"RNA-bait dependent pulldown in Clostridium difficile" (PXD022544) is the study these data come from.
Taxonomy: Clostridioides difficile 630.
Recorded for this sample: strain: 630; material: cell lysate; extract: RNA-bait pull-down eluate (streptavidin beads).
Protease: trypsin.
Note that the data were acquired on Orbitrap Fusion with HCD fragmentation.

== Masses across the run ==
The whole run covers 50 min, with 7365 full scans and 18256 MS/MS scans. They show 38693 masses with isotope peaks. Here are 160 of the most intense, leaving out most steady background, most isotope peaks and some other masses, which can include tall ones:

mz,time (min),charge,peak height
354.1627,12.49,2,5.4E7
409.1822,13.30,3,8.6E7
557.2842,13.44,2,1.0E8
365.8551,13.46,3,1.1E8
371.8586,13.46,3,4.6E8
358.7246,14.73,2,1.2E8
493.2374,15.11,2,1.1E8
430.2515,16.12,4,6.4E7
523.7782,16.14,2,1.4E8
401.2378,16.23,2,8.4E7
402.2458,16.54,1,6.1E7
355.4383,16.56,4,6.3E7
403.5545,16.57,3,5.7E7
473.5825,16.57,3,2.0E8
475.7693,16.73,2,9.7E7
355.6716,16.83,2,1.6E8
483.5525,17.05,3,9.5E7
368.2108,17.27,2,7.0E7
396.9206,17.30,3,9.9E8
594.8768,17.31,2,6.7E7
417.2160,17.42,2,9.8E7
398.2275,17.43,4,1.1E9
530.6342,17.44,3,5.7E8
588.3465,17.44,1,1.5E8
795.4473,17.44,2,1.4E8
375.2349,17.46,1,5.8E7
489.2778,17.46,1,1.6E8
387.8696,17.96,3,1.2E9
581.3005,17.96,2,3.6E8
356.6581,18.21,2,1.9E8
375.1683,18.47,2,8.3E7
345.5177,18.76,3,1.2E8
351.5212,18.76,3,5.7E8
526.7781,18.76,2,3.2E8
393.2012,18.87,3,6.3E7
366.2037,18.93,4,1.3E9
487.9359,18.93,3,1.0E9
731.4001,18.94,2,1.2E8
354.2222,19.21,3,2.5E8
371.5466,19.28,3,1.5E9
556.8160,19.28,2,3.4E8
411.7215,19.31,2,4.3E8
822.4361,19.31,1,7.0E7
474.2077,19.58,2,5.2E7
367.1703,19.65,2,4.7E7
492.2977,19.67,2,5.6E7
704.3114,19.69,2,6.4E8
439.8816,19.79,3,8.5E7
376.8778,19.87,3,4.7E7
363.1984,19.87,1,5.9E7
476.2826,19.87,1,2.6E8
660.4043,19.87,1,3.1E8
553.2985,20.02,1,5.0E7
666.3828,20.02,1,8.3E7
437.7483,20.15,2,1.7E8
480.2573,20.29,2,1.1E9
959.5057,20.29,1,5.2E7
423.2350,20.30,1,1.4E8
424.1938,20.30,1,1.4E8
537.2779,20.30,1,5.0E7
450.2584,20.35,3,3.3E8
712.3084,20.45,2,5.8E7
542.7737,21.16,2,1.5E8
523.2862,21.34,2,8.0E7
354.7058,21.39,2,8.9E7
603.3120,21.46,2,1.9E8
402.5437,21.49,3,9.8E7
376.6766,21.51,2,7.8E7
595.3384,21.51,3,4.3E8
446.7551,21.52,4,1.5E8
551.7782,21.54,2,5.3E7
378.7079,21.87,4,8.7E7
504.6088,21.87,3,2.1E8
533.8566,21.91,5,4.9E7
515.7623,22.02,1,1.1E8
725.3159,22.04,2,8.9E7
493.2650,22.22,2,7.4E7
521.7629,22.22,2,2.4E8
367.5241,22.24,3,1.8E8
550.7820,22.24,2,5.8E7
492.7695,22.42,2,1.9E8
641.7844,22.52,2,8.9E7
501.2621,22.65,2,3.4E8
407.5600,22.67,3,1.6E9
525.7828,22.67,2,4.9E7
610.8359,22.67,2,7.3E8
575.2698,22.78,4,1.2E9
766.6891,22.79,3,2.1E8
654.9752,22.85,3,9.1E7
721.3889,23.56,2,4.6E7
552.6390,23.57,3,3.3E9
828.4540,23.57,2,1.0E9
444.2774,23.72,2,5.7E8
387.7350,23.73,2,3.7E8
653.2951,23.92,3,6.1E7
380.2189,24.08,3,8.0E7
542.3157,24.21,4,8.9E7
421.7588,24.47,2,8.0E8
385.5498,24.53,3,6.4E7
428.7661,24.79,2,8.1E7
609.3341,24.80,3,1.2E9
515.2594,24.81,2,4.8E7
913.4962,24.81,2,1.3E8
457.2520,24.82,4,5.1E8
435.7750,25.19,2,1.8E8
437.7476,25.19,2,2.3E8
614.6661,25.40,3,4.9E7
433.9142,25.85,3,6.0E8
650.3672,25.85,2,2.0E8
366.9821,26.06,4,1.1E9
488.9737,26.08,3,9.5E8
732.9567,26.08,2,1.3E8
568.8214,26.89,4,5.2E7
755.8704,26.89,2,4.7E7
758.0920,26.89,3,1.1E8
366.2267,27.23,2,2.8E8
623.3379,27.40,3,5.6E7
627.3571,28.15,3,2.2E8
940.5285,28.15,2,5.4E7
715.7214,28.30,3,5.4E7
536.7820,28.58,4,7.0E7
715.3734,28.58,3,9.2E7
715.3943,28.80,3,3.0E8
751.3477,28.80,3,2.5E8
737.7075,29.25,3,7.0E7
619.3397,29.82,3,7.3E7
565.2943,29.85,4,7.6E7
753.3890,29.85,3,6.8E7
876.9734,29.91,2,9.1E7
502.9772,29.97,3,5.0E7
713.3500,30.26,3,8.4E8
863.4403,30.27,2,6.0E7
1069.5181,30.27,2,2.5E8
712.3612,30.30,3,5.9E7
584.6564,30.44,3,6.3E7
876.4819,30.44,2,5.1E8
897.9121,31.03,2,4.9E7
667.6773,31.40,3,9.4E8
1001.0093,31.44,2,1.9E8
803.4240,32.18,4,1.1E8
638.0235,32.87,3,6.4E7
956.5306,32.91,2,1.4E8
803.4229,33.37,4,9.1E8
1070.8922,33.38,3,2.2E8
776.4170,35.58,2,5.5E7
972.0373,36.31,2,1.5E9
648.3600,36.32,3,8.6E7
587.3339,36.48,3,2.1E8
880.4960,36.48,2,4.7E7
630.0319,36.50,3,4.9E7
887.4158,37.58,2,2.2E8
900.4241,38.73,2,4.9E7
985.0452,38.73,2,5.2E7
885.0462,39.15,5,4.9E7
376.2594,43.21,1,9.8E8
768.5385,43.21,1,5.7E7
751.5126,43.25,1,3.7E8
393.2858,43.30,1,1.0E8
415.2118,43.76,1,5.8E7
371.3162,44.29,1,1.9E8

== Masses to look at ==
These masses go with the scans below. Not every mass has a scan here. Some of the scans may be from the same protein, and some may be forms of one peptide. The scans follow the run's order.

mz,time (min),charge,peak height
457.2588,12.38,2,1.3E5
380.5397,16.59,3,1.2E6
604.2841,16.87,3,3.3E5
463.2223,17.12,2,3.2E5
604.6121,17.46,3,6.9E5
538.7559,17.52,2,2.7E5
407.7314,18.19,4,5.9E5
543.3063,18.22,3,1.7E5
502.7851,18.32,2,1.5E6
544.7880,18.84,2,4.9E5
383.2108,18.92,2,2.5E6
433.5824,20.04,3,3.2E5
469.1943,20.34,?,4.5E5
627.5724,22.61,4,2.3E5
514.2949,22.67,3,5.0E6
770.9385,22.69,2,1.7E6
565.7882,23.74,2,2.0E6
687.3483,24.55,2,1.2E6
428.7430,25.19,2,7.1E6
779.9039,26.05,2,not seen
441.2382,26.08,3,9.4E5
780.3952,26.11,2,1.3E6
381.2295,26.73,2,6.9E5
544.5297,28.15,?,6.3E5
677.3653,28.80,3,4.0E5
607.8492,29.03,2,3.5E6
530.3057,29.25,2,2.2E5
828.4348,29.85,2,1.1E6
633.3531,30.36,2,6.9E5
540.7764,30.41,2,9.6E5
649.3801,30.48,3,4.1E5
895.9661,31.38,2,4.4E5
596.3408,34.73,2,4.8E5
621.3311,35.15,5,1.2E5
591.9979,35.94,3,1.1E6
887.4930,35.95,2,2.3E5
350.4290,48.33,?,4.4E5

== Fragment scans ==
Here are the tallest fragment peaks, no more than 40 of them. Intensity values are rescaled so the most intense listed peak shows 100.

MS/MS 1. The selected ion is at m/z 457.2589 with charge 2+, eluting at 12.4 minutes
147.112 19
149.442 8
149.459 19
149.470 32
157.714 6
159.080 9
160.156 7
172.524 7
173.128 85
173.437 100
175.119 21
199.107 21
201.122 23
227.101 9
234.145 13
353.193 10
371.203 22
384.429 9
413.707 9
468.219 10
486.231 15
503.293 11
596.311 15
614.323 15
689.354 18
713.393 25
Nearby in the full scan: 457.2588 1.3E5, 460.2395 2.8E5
Peaks accounted for:
147.112,y1 +K
234.145,y2 +S
371.203,y3 +H
486.231,y4 +D
614.323,y5 +K
713.393,y6 +V
201.122,b2 +SL
353.193,y3-H2O
468.219,y4-H2O
596.311,y5-H2O
173.128,a2
Peptide: SLVKDHSK (99%)
Source protein: Iron-only hydrogenase, catalytic subunit HymC-like (CD630_34070, Q180Q5)

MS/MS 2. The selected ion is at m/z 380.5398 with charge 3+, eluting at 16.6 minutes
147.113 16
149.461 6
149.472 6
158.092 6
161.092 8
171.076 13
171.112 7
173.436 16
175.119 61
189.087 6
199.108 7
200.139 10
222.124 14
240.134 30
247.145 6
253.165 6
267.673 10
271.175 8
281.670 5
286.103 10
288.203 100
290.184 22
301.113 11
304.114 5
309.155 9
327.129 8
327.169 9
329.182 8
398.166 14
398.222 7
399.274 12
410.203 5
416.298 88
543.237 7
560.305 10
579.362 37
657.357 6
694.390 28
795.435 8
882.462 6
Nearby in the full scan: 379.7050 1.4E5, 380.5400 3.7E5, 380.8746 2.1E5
Peaks accounted for:
175.119,y1 +R
288.203,y2 +L
416.298,y3 +K
579.362,y4 +Y
290.184,y4++
694.390,y5 +D
795.435,y6 +T
398.222,y6++
882.462,y7 +S
158.092,y1-NH3
271.175,y2-NH3
399.274,y3-NH3
200.139,y3-NH3++
281.670,y4-NH3++
240.134,b2-H2O
327.169,b3-H2O
543.237,b5-H2O
161.092,internal ST-CO
171.076,internal ST-H2O
189.087,internal ST
286.103,internal STD-H2O
304.114,internal STD
Peptide: EKSTDYKLR (99%)
Source protein: DNA mismatch repair protein MutL (mutL, Q187T7)

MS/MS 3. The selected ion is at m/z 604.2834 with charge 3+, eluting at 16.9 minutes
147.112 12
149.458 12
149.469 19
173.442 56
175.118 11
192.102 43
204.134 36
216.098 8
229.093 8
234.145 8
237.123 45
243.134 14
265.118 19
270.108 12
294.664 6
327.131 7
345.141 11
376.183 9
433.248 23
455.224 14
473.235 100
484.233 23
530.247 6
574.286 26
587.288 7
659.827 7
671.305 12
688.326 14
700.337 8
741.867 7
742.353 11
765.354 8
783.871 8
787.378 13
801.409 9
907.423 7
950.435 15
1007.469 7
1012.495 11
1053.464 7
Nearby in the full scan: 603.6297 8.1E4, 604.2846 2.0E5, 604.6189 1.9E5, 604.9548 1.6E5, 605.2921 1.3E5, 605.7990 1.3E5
Peaks accounted for:
147.112,y1 +K
204.134,y2 +G
376.183,y4 +GD
473.235,y5 +P
237.123,y5++
574.286,y6 +T
688.326,y7 +N
801.409,y8 +L
659.827,y12++
265.118,b2 +YT
455.224,y5-H2O
671.305,y7-NH3
530.247,y10-NH3++
765.354,y14-NH3++
216.098,internal TN
229.093,internal NN
270.108,internal PGD
327.131,internal PGDG
Peptide: YTNNNKQM[Oxidation]LNTPGDGK (99%)
Source protein: DNA mismatch repair protein MutL (mutL, Q187T7)

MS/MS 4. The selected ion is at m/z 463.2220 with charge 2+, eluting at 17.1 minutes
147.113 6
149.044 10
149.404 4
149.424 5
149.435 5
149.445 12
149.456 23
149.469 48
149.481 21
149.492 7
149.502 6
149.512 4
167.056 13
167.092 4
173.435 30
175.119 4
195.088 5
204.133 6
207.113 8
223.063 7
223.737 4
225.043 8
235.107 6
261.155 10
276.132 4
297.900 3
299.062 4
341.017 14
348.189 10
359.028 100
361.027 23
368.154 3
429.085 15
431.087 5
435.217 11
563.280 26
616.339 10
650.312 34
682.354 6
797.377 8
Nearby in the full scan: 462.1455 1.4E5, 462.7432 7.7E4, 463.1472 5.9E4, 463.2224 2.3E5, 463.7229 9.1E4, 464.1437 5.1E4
Peaks accounted for:
147.113,y1 +K
204.133,y2 +G
261.155,y3 +G
348.189,y4 +S
435.217,y5 +S
563.280,y7 +GA
650.312,y8 +S
797.377,y9 +F
276.132,b3 +GAF
Peptide: GAFSGASSGGK (99%)
Source protein: Transcriptional regulator, sigma-54-dependent (CD630_31860, Q181V1)

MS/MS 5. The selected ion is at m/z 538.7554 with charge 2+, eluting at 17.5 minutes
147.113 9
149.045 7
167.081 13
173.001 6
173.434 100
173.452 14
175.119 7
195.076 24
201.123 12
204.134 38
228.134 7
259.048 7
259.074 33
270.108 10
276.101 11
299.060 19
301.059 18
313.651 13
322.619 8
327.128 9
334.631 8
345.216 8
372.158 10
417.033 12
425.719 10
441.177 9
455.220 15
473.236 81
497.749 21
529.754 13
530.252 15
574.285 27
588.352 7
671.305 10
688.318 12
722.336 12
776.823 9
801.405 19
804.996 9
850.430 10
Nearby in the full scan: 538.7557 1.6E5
Relative to scan 3, this peptide measures about 734.33 Da lighter. Shared peaks include scan 3's y1, y2, y5, y6 and y8.
Peaks accounted for:
147.113,y1 +K
204.134,y2 +G
473.236,y5 +PGD
574.285,y6 +T
801.405,y8 +LN
276.101,b2 +QM[Oxidation]
455.220,y5-H2O
671.305,y7-NH3
259.074,b2-NH3
372.158,b3-NH3
529.754,prec-H2O++
228.134,internal LN
270.108,internal PGD
327.128,internal PGDG
530.252,prec-H2O++ iso1
Peptide: QM[Oxidation]LNTPGDGK (99%)
Source protein: DNA mismatch repair protein MutL (mutL, Q187T7)

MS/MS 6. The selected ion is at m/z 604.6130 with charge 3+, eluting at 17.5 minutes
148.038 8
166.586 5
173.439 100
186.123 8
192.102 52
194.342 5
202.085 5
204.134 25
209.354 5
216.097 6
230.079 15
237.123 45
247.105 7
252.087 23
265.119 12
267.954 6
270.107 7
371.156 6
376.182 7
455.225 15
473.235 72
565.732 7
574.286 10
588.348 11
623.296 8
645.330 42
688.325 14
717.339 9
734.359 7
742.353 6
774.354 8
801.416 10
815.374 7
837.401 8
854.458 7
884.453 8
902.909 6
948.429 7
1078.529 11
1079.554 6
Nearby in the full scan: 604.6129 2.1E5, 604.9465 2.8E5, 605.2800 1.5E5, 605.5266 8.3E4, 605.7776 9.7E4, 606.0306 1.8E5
Relative to scan 3, the neutral mass is about 0.99 Da heavier. Recurring here: that scan's b2, y2, y4, y5, y5++, y6, y7 and y8.
Peaks accounted for:
204.134,y2 +GK
376.182,y4 +GD
473.235,y5 +P
237.123,y5++
574.286,y6 +T
688.325,y7 +N
801.416,y8 +L
717.339,y13++
774.354,y14++ +N
265.119,b2 +YT
186.123,y2-H2O
455.225,y5-H2O
884.453,y9-CH4SO
247.105,b2-H2O
230.079,internal GDG
270.107,internal PGD
371.156,internal TPGD
Peptide: YTNN[Deamidated]NKQM[Oxidation]LNTPGDGK (50%); alternatively YTNNN[Deamidated]KQM[Oxidation]LNTPGDGK (25%); alternatively YTNNNKQ[Deamidated]M[Oxidation]LNTPGDGK (5%); alternatively YTN[Deamidated]NNKQM[Oxidation]LNTPGDGK (5%)
Source protein: DNA mismatch repair protein MutL (mutL, Q187T7)

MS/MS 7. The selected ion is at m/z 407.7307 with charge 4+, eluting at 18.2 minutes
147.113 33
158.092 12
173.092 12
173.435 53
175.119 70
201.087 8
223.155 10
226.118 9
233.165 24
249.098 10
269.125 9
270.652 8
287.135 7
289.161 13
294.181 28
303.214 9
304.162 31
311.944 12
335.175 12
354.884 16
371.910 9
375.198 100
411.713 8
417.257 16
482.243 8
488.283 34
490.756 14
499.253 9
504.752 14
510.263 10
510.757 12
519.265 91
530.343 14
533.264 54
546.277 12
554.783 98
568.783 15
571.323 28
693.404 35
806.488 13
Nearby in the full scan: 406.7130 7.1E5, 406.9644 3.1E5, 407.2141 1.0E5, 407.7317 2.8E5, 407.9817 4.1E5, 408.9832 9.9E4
Peaks accounted for:
175.119,y1 +R
303.214,y2 +K
417.257,y3 +N
530.343,y4 +I
693.404,y5 +Y
806.488,y6 +I
411.713,b7++
158.092,y1-NH3
Peptide: SNKNLQHIYINKR (98%)
Source protein: DNA mismatch repair protein MutL (mutL, Q187T7)

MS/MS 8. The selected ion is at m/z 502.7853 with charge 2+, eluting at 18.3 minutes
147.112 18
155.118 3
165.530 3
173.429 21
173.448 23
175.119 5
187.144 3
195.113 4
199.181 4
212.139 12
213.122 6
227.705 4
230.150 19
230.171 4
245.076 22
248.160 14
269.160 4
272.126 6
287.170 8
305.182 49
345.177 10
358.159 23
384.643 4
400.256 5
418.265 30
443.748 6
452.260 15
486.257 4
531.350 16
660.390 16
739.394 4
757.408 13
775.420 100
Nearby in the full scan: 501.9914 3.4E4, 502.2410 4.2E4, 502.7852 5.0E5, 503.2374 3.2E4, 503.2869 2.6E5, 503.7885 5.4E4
Peaks accounted for:
147.112,y1 +K
248.160,y2 +T
305.182,y3 +G
418.265,y4 +I
531.350,y5 +I
660.390,y6 +E
775.420,y7 +D
452.260,y8++ +K
230.150,b2 +TK
345.177,b3 +D
757.408,b7
287.170,y3-H2O
400.256,y4-H2O
443.748,y8-NH3++
212.139,b2-H2O
213.122,b2-NH3
739.394,b7-H2O
245.076,internal DE
358.159,internal DEI
486.257,internal KDEI
Peptide: TKDEIIGTK (99%)
Source protein: DNA mismatch repair protein MutL (mutL, Q187T7)

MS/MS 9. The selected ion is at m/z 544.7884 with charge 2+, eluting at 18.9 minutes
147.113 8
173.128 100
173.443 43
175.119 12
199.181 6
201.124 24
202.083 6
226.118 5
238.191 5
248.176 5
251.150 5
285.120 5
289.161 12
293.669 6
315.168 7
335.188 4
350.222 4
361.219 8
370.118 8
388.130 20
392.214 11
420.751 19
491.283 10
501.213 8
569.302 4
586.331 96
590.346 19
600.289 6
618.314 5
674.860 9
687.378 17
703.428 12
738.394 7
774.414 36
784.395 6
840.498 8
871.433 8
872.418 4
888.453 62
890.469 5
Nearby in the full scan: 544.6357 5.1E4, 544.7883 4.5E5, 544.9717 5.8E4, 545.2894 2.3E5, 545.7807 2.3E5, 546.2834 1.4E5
Peaks accounted for:
175.119,y1 +R
361.219,y3 +SV
586.331,y5 +PQ
293.669,y5++
687.378,y6 +T
774.414,y7 +S
888.453,y8 +N
201.124,b2 +SL
315.168,b3 +N
569.302,y5-NH3
335.188,y6-H2O++
871.433,y8-NH3
173.128,a2
202.083,internal NS
226.118,internal PQ
Peptide: SLNSTPQSVR (99%)
Source protein: ATP/GTP-binding protein (CD630_21540, Q185U1)

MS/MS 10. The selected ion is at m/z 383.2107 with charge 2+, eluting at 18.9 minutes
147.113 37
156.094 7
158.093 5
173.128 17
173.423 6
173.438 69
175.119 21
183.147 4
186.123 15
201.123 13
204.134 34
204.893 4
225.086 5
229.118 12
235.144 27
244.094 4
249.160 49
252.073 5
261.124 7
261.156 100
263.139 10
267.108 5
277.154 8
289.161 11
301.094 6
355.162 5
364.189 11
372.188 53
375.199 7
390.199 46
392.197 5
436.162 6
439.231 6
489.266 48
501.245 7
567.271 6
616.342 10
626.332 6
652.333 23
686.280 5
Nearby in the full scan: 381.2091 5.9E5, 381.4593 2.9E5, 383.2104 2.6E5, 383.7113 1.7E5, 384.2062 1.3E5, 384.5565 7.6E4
Peaks accounted for:
147.113,y1 +K
204.134,y2 +G
261.156,y3 +G
390.199,y4 +E
489.266,y5 +V
652.333,y6 +Y
277.154,b2 +IY
186.123,y2-H2O
372.188,y4-H2O
249.160,a2
201.123,internal VE-CO
229.118,internal VE
235.144,internal YV-CO
244.094,internal EGG
263.139,internal YV
Peptide: IYVEGGK (99%)
Source protein: DNA mismatch repair protein MutL (mutL, Q187T7)

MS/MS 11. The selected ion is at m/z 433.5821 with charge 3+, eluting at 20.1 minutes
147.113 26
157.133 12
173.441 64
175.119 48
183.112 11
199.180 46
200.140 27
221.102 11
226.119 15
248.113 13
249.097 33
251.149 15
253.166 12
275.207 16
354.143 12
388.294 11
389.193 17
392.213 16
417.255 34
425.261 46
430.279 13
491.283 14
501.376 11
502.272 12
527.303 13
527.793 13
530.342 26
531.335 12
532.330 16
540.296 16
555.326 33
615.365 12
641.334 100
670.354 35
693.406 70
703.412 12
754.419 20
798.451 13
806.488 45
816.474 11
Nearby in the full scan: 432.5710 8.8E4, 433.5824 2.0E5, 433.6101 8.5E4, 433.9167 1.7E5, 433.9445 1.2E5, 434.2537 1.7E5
Against scan 7, this peptide measures about 329.17 Da lighter. Shared peaks include scan 7's y1, y3, y4, y5 and y6.
Peaks accounted for:
175.119,y1 +R
417.255,y3 +NK
530.342,y4 +I
693.406,y5 +Y
806.488,y6 +I
527.793,y8-NH3++
200.140,a2
Peptide: NLQHIYINKR (90%)
Source protein: DNA mismatch repair protein MutL (mutL, Q187T7)

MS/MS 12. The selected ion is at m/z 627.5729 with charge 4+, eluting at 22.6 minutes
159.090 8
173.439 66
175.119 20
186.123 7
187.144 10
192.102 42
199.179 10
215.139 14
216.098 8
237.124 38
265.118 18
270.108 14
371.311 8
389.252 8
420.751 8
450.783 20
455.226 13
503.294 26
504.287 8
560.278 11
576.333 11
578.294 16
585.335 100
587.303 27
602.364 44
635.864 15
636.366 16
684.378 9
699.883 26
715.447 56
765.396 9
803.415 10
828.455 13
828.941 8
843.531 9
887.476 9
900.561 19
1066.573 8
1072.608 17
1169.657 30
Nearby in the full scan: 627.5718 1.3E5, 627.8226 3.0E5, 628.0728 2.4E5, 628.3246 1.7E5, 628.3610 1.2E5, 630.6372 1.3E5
Relative to scan 3, this peptide measures about 696.43 Da heavier. Recurring here: scan 3's b2. Moved by the same mass, divided by the ion's charge: scan 3's y1 to 843.531 (y7 here), y2 to 900.561 (y8 here), y4 to 1072.608 (y10 here), y5 to 1169.657 (y11 here), y5++ to 585.335 (y11++ here).
Peaks accounted for:
175.119,y1 +R
389.252,y3 +TI
503.294,y4 +N
602.364,y5 +V
715.447,y6 +L
843.531,y7 +K
900.561,y8 +G
450.783,y8++
1072.608,y10 +GD
1169.657,y11 +P
585.335,y11++
635.864,y12++ +T
265.118,b2 +YT
186.123,y3-H2O++
576.333,y11-H2O++
684.378,y13-NH3++
237.124,a2
187.144,internal TI-CO
215.139,internal TI
216.098,internal TN
270.108,internal PGD
455.226,internal PGDGK
636.366,y12++ iso1
Peptide: YTNNNKQM[Oxidation]LNTPGDGKLVNTIR (99%)
Source protein: DNA mismatch repair protein MutL (mutL, Q187T7)

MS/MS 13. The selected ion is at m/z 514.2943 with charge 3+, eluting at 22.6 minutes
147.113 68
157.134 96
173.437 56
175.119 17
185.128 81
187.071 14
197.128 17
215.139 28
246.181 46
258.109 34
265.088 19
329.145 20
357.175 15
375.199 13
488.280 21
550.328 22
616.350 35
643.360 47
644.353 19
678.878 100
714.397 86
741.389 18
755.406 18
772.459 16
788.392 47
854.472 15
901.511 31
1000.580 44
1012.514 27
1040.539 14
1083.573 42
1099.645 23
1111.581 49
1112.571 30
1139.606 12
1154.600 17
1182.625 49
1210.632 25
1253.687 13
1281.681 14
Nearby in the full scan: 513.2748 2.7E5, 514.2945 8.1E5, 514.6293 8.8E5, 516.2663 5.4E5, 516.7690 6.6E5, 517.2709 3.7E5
Peaks accounted for:
147.113,y1 +K
246.181,y2 +V
901.511,y8
1000.580,y9 +V
1099.645,y10 +V
550.328,y10++
643.360,y12++ +GE
678.878,y13++ +A
714.397,y14++ +A
185.128,b2 +IA
157.134,a2
187.071,internal GE
258.109,internal AGE
329.145,internal AAGE
357.175,internal AGEV
Peptide: IAAGEVVERPSSVVK (99%)
Source protein: DNA mismatch repair protein MutL (mutL, Q187T7)

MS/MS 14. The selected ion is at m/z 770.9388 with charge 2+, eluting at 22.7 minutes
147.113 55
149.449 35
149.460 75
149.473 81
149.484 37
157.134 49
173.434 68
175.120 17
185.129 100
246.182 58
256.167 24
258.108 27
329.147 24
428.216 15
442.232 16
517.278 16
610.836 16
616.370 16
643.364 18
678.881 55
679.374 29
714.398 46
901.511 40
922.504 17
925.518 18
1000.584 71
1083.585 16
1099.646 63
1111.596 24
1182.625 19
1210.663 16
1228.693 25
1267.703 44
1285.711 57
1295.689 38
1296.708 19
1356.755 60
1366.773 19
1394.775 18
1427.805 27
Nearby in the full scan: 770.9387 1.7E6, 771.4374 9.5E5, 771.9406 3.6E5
The same neutral mass as scan 13, at another charge and at about the same time. Recurring here: scan 13's y1, y2, y8, y9, y10, y12++, y13++ and y14++.
Peaks accounted for:
147.113,y1 +K
246.182,y2 +V
616.370,y6
901.511,y8 +ER
1000.584,y9 +V
1099.646,y10 +V
1228.693,y11 +E
1285.711,y12 +G
643.364,y12++
1356.755,y13 +A
678.881,y13++
1427.805,y14 +A
714.398,y14++
185.129,b2 +IA
256.167,b3 +A
442.232,b5 +GE
925.518,b9
1295.689,b13
1394.775,b14 +V
1267.703,y12-H2O
157.134,a2
1366.773,a14
258.108,internal AGE
329.147,internal AAGE
Peptide: IAAGEVVERPSSVVK (99%)
Source protein: DNA mismatch repair protein MutL (mutL, Q187T7)

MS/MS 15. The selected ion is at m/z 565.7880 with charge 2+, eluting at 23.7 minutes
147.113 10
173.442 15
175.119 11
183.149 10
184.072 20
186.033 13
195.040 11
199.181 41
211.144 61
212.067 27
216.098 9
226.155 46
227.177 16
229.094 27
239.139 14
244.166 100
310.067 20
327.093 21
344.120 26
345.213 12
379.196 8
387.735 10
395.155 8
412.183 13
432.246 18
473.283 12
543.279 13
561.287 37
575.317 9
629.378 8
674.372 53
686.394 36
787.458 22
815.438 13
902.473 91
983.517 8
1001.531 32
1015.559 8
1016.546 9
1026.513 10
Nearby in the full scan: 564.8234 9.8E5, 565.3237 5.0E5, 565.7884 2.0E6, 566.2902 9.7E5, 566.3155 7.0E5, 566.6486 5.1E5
Peaks accounted for:
147.113,y1 +K
244.166,y2 +P
345.213,y3 +T
432.246,y4 +S
561.287,y5 +E
674.372,y6 +L
787.458,y7 +L
229.094,b2 +NN
344.120,b3 +D
226.155,y2-H2O
543.279,y5-H2O
212.067,b2-NH3
327.093,b3-NH3
199.181,internal LL-CO
227.177,internal LL
Peptide: NNDLLESTPK (99%)
Source protein: DNA mismatch repair protein MutL (mutL, Q187T7)

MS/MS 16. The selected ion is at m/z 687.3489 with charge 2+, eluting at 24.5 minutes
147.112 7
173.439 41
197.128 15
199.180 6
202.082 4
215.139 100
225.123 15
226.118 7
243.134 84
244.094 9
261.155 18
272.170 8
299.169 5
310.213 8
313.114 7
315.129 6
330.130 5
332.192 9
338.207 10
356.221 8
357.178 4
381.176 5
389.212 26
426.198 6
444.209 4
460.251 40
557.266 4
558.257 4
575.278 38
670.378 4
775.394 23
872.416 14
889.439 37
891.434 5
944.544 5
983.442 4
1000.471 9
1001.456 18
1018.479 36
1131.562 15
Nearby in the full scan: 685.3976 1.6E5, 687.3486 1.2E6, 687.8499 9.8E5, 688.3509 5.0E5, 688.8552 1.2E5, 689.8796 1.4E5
Peaks accounted for:
147.112,y1 +K
261.155,y2 +N
332.192,y3 +A
389.212,y4 +G
460.251,y5 +A
575.278,y6 +D
775.394,y8 +SI
889.439,y9 +N
1018.479,y10 +E
1131.562,y11 +I
243.134,b2 +EL
356.221,b3 +I
557.266,y6-H2O
558.257,y6-NH3
872.416,y9-NH3
1000.471,y10-H2O
1001.456,y10-NH3
225.123,b2-H2O
338.207,b3-H2O
215.139,a2
202.082,internal NS
244.094,internal EN
315.129,internal DAGA
357.178,internal IEN
444.209,internal IENS
Peptide: ELIENSIDAGANK (99%)
Source protein: DNA mismatch repair protein MutL (mutL, Q187T7)

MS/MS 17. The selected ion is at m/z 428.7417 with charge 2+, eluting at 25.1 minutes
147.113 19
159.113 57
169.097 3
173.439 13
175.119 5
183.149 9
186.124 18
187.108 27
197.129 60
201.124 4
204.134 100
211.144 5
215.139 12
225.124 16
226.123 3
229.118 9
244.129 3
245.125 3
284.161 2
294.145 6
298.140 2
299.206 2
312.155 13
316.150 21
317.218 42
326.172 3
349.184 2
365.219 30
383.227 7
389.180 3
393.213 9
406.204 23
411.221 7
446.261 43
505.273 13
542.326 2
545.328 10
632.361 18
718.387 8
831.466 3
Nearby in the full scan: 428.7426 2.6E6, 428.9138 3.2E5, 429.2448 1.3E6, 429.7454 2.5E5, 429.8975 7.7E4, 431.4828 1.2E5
Peaks accounted for:
147.113,y1 +K
204.134,y2 +G
317.218,y3 +I
545.328,y5 +ID
312.155,b3 +[Gln->pyro-Glu]-QSI
186.124,y2-H2O
187.108,y2-NH3
299.206,y3-H2O
294.145,b3-H2O
284.161,a3
Peptide: [Gln->pyro-Glu]-QSIIDIGK (30%); alternatively [Gln->pyro-Glu]-QISIDIGK (25%); alternatively other (45%)
Source protein: Stage IV sporulation protein A (spoIVA, Q182W3), if the peptide is right

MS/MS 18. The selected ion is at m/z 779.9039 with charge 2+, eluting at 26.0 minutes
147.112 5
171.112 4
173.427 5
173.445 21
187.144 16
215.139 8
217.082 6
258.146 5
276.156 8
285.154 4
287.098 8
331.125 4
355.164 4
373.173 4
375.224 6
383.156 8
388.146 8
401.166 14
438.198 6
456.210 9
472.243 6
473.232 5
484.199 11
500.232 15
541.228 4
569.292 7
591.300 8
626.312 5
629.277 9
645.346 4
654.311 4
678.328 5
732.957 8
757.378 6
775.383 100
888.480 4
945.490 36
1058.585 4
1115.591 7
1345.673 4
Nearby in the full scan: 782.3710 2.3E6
Peaks accounted for:
147.112,y1 +K
276.156,y2 +E
375.224,y3 +V
591.300,y5 +SE
678.328,y6 +S
775.383,y7 +P
888.480,y8 +I
945.490,y9 +G
1058.585,y10 +I
1115.591,y11 +G
215.139,b2 +IT
258.146,y2-H2O
757.378,y7-H2O
484.199,b5-NH3
654.311,b7-NH3
187.144,a2
171.112,internal GI
217.082,internal TD
285.154,internal NGI
287.098,internal DNG
331.125,internal TDN
388.146,internal TDNG
401.166,internal PSSE
500.232,internal PSSEV
629.277,internal PSSEVE
Peptide: ITDNGIGIPSSEVEK (99%)
Source protein: DNA mismatch repair protein MutL (mutL, Q187T7)

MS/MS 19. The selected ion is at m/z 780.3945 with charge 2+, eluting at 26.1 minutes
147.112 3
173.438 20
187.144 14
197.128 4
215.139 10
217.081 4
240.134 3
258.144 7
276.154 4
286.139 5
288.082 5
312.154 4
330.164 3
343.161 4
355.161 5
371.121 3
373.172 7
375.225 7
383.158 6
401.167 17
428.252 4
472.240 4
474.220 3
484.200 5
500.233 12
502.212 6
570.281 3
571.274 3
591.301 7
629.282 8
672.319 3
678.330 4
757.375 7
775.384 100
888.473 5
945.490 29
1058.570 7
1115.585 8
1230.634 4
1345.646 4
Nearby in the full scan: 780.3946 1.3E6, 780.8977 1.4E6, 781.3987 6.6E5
Relative to scan 18, this peptide measures about 0.98 Da heavier. Recurring here: that scan's y3, y5, y6, y7, y8, y9, y10 and y11.
Peaks accounted for:
147.112,y1 +K
276.154,y2 +E
375.225,y3 +V
591.301,y5 +SE
678.330,y6 +S
775.384,y7 +P
888.473,y8 +I
945.490,y9 +G
1058.570,y10 +I
1115.585,y11 +G
1230.634,y12 +N[Deamidated]
1345.646,y13 +D
215.139,b2 +IT
330.164,b3 +D
502.212,b5 +N[Deamidated]G
672.319,b7 +IG
258.144,y2-H2O
757.375,y7-H2O
197.128,b2-H2O
312.154,b3-H2O
484.200,b5-H2O
187.144,a2
474.220,a5
217.081,internal TD
286.139,internal N[Deamidated]GI
288.082,internal DN[Deamidated]G
343.161,internal N[Deamidated]GIG
401.167,internal DN[Deamidated]GI
500.233,internal PSSEV
Peptide: ITDN[Deamidated]GIGIPSSEVEK (99%)
Source protein: DNA mismatch repair protein MutL (mutL, Q187T7)

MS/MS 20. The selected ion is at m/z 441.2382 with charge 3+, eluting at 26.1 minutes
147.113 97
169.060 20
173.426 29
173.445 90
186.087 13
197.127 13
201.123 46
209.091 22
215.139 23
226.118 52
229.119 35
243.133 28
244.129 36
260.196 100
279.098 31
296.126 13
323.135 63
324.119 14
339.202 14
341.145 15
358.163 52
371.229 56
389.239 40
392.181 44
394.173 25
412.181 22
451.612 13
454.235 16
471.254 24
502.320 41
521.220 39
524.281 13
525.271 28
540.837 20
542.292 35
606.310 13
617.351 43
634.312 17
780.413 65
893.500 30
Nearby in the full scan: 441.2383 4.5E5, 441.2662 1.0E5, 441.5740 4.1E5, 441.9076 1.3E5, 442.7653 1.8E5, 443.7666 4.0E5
Peaks accounted for:
147.113,y1 +K
260.196,y2 +I
389.239,y3 +E
502.320,y4 +I
617.351,y5 +D
780.413,y6 +Y
893.500,y7 +I
186.087,b2 +AN
542.292,b5 +DKI
371.229,y3-H2O
169.060,b2-NH3
412.181,b4-NH3
524.281,b5-H2O
525.271,b5-NH3
201.123,internal DI-CO
215.139,internal IE-CO
229.119,internal DI
243.133,internal IE
244.129,internal DK
279.098,internal YD
358.163,internal DIE
392.181,internal IYD
471.254,internal NDKI
521.220,internal YDIE
Peptide: ANDKIYDIEIK (99%)
Source protein: DNA mismatch repair protein MutL (mutL, Q187T7)

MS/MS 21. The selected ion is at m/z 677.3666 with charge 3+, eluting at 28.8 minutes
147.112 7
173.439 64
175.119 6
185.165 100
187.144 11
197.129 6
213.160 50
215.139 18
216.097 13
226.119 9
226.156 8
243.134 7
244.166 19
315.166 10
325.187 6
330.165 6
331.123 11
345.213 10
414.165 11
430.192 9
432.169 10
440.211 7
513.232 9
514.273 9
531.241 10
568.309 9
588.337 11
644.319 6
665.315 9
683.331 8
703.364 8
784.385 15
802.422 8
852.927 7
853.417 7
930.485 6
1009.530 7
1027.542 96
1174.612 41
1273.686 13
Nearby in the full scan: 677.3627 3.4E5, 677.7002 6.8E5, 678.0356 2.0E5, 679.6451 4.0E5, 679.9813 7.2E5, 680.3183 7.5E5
Peaks accounted for:
147.112,y1 +K
244.166,y2 +P
345.213,y3 +T
588.337,y5 +KD
703.364,y6 +D
930.485,y8 +QV
1027.542,y9 +P
514.273,y9++
1174.612,y10 +F
1273.686,y11 +V
852.927,y15++
213.160,b2 +LV
226.156,y2-H2O
1009.530,y9-H2O
185.165,a2
187.144,internal IT-CO
197.129,internal IT-H2O
215.139,internal IT
216.097,internal SQ
226.119,internal PQ
315.166,internal SQV
325.187,internal PQV
330.165,internal ITD
331.123,internal DSQ
430.192,internal DSQV
440.211,internal PQVD
568.309,internal PQVDK
Peptide: LVITDSQVFPQVDKDTPK (99%)
Source protein: ATP/GTP-binding protein (CD630_21540, Q185U1)

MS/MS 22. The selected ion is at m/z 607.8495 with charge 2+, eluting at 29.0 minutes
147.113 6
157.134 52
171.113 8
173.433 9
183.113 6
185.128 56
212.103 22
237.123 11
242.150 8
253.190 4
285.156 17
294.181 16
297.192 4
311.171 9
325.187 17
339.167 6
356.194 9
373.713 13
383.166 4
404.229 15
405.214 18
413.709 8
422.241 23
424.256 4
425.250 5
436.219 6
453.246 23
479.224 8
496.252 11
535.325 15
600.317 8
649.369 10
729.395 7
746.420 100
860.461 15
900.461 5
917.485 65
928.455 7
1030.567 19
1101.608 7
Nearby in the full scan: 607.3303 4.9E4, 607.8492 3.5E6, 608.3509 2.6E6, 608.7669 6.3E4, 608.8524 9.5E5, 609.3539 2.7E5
Peaks accounted for:
147.113,y1 +K
294.181,y2 +F
422.241,y3 +Q
535.325,y4 +I
649.369,y5 +N
325.187,y5++
746.420,y6 +P
373.713,y6++
860.461,y7 +N
917.485,y8 +G
1030.567,y9 +I
1101.608,y10 +A
185.128,b2 +LA
404.229,y3-H2O
405.214,y3-NH3
729.395,y6-NH3
900.461,y8-NH3
157.134,a2
171.113,internal IG
212.103,internal NP
242.150,internal IQ
285.156,internal IGN
356.194,internal NIQ
383.166,internal GNPN
453.246,internal PNIQ
600.317,internal PNIQF
Peptide: LAIGNPNIQFK (99%)
Source protein: DNA mismatch repair protein MutL (mutL, Q187T7)

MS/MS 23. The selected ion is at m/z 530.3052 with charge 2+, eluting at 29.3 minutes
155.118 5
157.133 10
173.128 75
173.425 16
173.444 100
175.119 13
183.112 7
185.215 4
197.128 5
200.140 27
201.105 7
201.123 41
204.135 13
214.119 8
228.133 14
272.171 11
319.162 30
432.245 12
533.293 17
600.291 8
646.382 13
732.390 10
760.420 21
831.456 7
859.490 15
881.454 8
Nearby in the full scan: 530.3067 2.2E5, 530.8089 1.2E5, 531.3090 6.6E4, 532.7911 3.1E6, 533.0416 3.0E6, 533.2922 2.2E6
Peaks accounted for:
204.135,y2 +GK
319.162,y3 +N[Deamidated]
432.245,y4 +I
533.293,y5 +T
646.382,y6 +L
760.420,y7 +N
859.490,y8 +V
201.123,b2 +SL
183.112,b2-H2O
173.128,a2
200.140,internal NL-CO
214.119,internal VN
228.133,internal NL
Peptide: SLVNLTIN[Deamidated]GK (99%)
Source protein: Iron-only hydrogenase, catalytic subunit HymC-like (CD630_34070, Q180Q5)

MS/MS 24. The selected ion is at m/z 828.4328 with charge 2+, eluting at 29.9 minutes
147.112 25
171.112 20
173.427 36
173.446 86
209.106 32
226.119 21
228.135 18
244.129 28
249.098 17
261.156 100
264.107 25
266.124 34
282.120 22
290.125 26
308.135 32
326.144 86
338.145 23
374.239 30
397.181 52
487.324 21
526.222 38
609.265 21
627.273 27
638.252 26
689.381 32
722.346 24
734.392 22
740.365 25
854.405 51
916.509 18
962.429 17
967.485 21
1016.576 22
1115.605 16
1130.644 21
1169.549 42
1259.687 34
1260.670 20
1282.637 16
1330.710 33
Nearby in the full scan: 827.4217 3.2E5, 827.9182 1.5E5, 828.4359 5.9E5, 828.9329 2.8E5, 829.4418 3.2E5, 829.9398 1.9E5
Peaks accounted for:
147.112,y1 +K
261.156,y2 +N
374.239,y3 +I
487.324,y4 +L
689.381,y6 +SD
916.509,y8 +NI
1130.644,y10 +TI
1259.687,y11 +E
1330.710,y12 +A
734.392,y13++ +H
326.144,b3 +STH
397.181,b4 +A
526.222,b5 +E
627.273,b6 +T
740.365,b7 +I
854.405,b8 +N
967.485,b9 +I
1169.549,b11 +SD
1282.637,b12 +L
244.129,y2-NH3
308.135,b3-H2O
609.265,b6-H2O
722.346,b7-H2O
228.135,internal IN
338.145,internal HAE
Peptide: STHAETINISDLINK (99%)
Source protein: DNA mismatch repair protein MutL (mutL, Q187T7)

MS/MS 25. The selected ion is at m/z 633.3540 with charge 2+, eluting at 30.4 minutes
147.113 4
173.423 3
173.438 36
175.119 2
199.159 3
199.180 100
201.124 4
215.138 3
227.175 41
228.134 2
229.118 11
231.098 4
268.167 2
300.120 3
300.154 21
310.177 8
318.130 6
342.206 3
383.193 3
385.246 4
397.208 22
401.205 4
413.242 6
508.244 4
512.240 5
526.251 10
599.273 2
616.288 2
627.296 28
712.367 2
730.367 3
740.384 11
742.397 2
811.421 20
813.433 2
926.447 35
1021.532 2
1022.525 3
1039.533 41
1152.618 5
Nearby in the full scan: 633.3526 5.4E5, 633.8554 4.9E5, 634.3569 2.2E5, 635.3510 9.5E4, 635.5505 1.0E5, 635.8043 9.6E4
Peaks accounted for:
147.113,y1 +K
310.177,y2 +Y
397.208,y3 +S
526.251,y4 +E
627.296,y5 +T
740.384,y6 +I
811.421,y7 +A
926.447,y8 +D
1039.533,y9 +I
1152.618,y10 +I
227.175,b2 +II
508.244,y4-H2O
199.180,a2
201.124,internal ID-CO
215.138,internal IT
229.118,internal ID
231.098,internal TE
300.120,internal TES-H2O
300.154,internal IDA
318.130,internal TES
342.206,internal IID
401.205,internal DAIT
413.242,internal IIDA
Peptide: IIIDAITESYK (99%)
Source protein: DNA mismatch repair protein MutL (mutL, Q187T7)

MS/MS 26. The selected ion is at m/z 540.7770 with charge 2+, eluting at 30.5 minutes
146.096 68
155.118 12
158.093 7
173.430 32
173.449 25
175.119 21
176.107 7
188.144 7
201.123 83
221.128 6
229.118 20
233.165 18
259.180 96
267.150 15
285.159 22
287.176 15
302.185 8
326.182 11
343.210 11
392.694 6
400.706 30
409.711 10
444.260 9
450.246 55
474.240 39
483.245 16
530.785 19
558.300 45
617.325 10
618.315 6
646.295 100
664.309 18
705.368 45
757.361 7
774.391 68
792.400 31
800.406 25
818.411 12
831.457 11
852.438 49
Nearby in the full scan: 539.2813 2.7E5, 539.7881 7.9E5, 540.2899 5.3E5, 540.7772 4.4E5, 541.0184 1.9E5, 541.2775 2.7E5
Peaks accounted for:
175.119,y1 +R
343.210,y3 +PA
444.260,y4 +T
558.300,y5 +N
705.368,y6 +F
852.438,y7 +F
229.118,b2 +DI
158.093,y1-NH3
326.182,y3-NH3
201.123,a2
Peptide: DIFFNTPAR (99%)
Source protein: DNA mismatch repair protein MutL (mutL, Q187T7)

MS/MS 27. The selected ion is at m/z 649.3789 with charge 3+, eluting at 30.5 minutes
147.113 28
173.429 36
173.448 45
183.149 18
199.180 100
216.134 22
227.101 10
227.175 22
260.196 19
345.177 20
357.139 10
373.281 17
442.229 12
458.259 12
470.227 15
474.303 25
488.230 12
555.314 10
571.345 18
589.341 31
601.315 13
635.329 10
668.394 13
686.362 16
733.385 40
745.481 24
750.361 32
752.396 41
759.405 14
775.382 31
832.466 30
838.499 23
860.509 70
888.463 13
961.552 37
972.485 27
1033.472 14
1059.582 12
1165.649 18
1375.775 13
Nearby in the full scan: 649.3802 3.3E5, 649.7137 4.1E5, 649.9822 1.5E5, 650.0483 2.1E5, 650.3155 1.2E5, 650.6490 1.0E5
Peaks accounted for:
147.113,y1 +K
260.196,y2 +I
373.281,y3 +I
745.481,y7
860.509,y8 +N[Deamidated]
961.552,y9 +T
1165.649,y11 +GF
1375.775,y13 +PI
227.175,b2 +II
571.345,b5 +SKE
668.394,b6 +P
838.499,b8 +IG
199.180,a2
216.134,internal SK
227.101,internal EP
345.177,internal SKE
442.229,internal SKEP
458.259,internal ISKE
Peptide: IISKEPIGFTN[Deamidated]GTTIIIK (99%)
Source protein: DNA mismatch repair protein MutL (mutL, Q187T7)

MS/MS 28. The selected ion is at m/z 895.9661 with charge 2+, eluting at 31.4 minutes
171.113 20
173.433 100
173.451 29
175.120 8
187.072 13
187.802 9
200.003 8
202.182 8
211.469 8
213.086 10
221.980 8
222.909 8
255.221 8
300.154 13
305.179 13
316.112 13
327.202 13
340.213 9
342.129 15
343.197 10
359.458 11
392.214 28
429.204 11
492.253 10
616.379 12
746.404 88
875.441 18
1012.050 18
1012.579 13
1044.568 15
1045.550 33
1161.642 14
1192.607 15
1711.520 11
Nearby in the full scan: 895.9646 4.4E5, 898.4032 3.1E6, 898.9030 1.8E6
Peaks accounted for:
305.179,y3 +TGK
392.214,y4 +S
746.404,y8
875.441,y9 +E
1045.550,y11 +GL
1192.607,y12 +F
171.113,b2 +VA
300.154,internal IGE
316.112,internal GEE
Peptide: VAIGEEFGLEPGSISTGK (90%)
Source protein: Iron-only hydrogenase, catalytic subunit HymC-like (CD630_34070, Q180Q5)

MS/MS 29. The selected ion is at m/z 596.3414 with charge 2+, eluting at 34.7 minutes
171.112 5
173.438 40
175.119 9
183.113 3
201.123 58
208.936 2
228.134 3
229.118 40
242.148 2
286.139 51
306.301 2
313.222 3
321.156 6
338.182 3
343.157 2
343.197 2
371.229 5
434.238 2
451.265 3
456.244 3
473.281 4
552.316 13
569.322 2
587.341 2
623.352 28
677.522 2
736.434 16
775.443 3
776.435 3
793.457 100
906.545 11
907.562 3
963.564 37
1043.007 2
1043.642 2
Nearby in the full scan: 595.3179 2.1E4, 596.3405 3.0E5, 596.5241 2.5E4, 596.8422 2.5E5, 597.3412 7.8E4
Peaks accounted for:
175.119,y1 +R
338.182,y2 +Y
451.265,y3 +L
552.316,y4 +T
623.352,y5 +A
736.434,y6 +L
793.457,y7 +G
906.545,y8 +I
963.564,y9 +G
229.118,b2 +DL
286.139,b3 +G
456.244,b5 +IG
569.322,b6 +L
321.156,y2-NH3
434.238,y3-NH3
775.443,y7-H2O
776.435,y7-NH3
473.281,y9-H2O++
201.123,a2
587.341,prec-H2O++
171.112,internal LG
228.134,internal GIG
242.148,internal GLA
343.197,internal GLAT
Peptide: DLGIGLATLYR (99%)
Source protein: Transcriptional regulator, sigma-54-dependent (CD630_31860, Q181V1)

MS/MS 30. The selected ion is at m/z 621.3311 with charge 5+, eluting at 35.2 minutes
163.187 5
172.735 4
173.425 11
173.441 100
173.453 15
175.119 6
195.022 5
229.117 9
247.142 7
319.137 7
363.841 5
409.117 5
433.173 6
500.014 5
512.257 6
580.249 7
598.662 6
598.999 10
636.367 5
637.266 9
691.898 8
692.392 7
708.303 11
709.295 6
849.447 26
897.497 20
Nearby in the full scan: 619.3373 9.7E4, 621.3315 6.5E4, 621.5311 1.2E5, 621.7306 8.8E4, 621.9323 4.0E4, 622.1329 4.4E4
Peaks accounted for: no assignments
Peptide: no confident match

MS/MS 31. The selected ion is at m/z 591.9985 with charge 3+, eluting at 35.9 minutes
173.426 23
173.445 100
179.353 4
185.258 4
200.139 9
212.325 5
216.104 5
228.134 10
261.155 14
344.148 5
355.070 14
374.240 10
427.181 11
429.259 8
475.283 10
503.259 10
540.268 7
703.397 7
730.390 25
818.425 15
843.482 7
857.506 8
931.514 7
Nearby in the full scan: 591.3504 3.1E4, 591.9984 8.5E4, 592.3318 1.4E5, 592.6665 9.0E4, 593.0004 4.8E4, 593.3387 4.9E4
Peaks accounted for:
261.155,y2 +NK
374.240,y3 +I
475.283,y4 +T
703.397,y6 +DL
818.425,y7 +D
931.514,y8 +L
503.259,b4
730.390,b6 +IN
843.482,b7 +I
Peptide: M[Oxidation]KNIINILDDLTINK (99%)
Source protein: DNA mismatch repair protein MutL (mutL, Q187T7)

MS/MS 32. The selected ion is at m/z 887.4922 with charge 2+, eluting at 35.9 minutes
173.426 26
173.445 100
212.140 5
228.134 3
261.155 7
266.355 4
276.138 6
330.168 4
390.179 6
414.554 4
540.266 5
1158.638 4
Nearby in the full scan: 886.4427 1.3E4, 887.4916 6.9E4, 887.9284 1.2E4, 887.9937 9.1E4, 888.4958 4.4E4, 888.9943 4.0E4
Peaks accounted for:
261.155,y2 +NK
1158.638,y10
276.138,b2 +M[Oxidation]K
390.179,b3 +N
212.140,b2-CH4SO
Peptide: M[Oxidation]KNIINILDDLTINK (90%)
Source protein: DNA mismatch repair protein MutL (mutL, Q187T7)

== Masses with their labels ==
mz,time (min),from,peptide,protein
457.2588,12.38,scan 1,SLVKDHSK,"Iron-only hydrogenase, catalytic subunit HymC-like (Q180Q5)"
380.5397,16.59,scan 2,EKSTDYKLR,mutL
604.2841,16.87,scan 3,YTNNNKQM[Oxidation]LNTPGDGK,mutL
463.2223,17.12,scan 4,GAFSGASSGGK,"Transcriptional regulator, sigma-54-dependent (Q181V1)"
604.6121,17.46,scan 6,YTNN[Deamidated]NKQM[Oxidation]LNTPGDGK (uncertain),mutL
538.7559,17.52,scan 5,QM[Oxidation]LNTPGDGK,mutL
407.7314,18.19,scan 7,SNKNLQHIYINKR,mutL
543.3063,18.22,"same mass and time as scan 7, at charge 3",SNKNLQHIYINKR,mutL
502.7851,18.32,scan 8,TKDEIIGTK,mutL
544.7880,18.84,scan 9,SLNSTPQSVR,ATP/GTP-binding protein (Q185U1)
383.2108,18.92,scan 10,IYVEGGK,mutL
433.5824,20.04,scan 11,NLQHIYINKR,mutL
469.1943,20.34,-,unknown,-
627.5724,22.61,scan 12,YTNNNKQM[Oxidation]LNTPGDGKLVNTIR,mutL
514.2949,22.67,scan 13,IAAGEVVERPSSVVK,mutL
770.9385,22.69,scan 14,IAAGEVVERPSSVVK,mutL
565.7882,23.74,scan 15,NNDLLESTPK,mutL
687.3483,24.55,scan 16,ELIENSIDAGANK,mutL
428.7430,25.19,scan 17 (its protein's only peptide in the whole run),[Gln->pyro-Glu]-QSIIDIGK (only a guess),"spoIVA, if the peptide is right (rests on one peptide)"
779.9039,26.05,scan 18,ITDNGIGIPSSEVEK,mutL
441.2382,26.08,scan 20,ANDKIYDIEIK,mutL
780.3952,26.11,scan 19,ITDN[Deamidated]GIGIPSSEVEK,mutL
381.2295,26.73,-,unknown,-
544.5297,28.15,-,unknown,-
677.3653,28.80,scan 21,LVITDSQVFPQVDKDTPK,ATP/GTP-binding protein (Q185U1)
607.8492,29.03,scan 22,LAIGNPNIQFK,mutL
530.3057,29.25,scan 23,SLVNLTIN[Deamidated]GK,"Iron-only hydrogenase, catalytic subunit HymC-like (Q180Q5)"
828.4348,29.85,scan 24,STHAETINISDLINK,mutL
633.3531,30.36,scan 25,IIIDAITESYK,mutL
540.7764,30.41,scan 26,DIFFNTPAR,mutL
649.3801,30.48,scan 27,IISKEPIGFTN[Deamidated]GTTIIIK,mutL
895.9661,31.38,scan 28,VAIGEEFGLEPGSISTGK,"Iron-only hydrogenase, catalytic subunit HymC-like (Q180Q5)"
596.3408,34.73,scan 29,DLGIGLATLYR,"Transcriptional regulator, sigma-54-dependent (Q181V1)"
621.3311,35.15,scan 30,unknown,-
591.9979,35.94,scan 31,M[Oxidation]KNIINILDDLTINK,mutL
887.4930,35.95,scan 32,M[Oxidation]KNIINILDDLTINK,mutL
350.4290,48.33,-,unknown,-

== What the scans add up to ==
- Scans 1, 23 and 28: 3 peptides of Iron-only hydrogenase, catalytic subunit HymC-like (CD630_34070, Q180Q5). These scans cover residues 2-11, 143-150 and 239-256 of its 593 residues.
- Scans 2, 3, 5, 6, 7, 8, 10, 11, 12, 13, 14, 15, 16, 18, 19, 20, 22, 24, 25, 26, 27, 31 and 32: 19 peptides of DNA mismatch repair protein MutL (mutL, Q187T7). These scans cover residues 1-43, 58-72, 116-158, 164-211, 246-258, 264-274, 354-372 and 607-617 of its 655 residues.
- Scans 4 and 29: 2 peptides of Transcriptional regulator, sigma-54-dependent (CD630_31860, Q181V1). These scans cover residues 347-357 and 585-595 of its 601 residues.
- Scans 9 and 21: 2 peptides of ATP/GTP-binding protein (CD630_21540, Q185U1). These scans cover residues 2-11 and 246-263 of its 402 residues.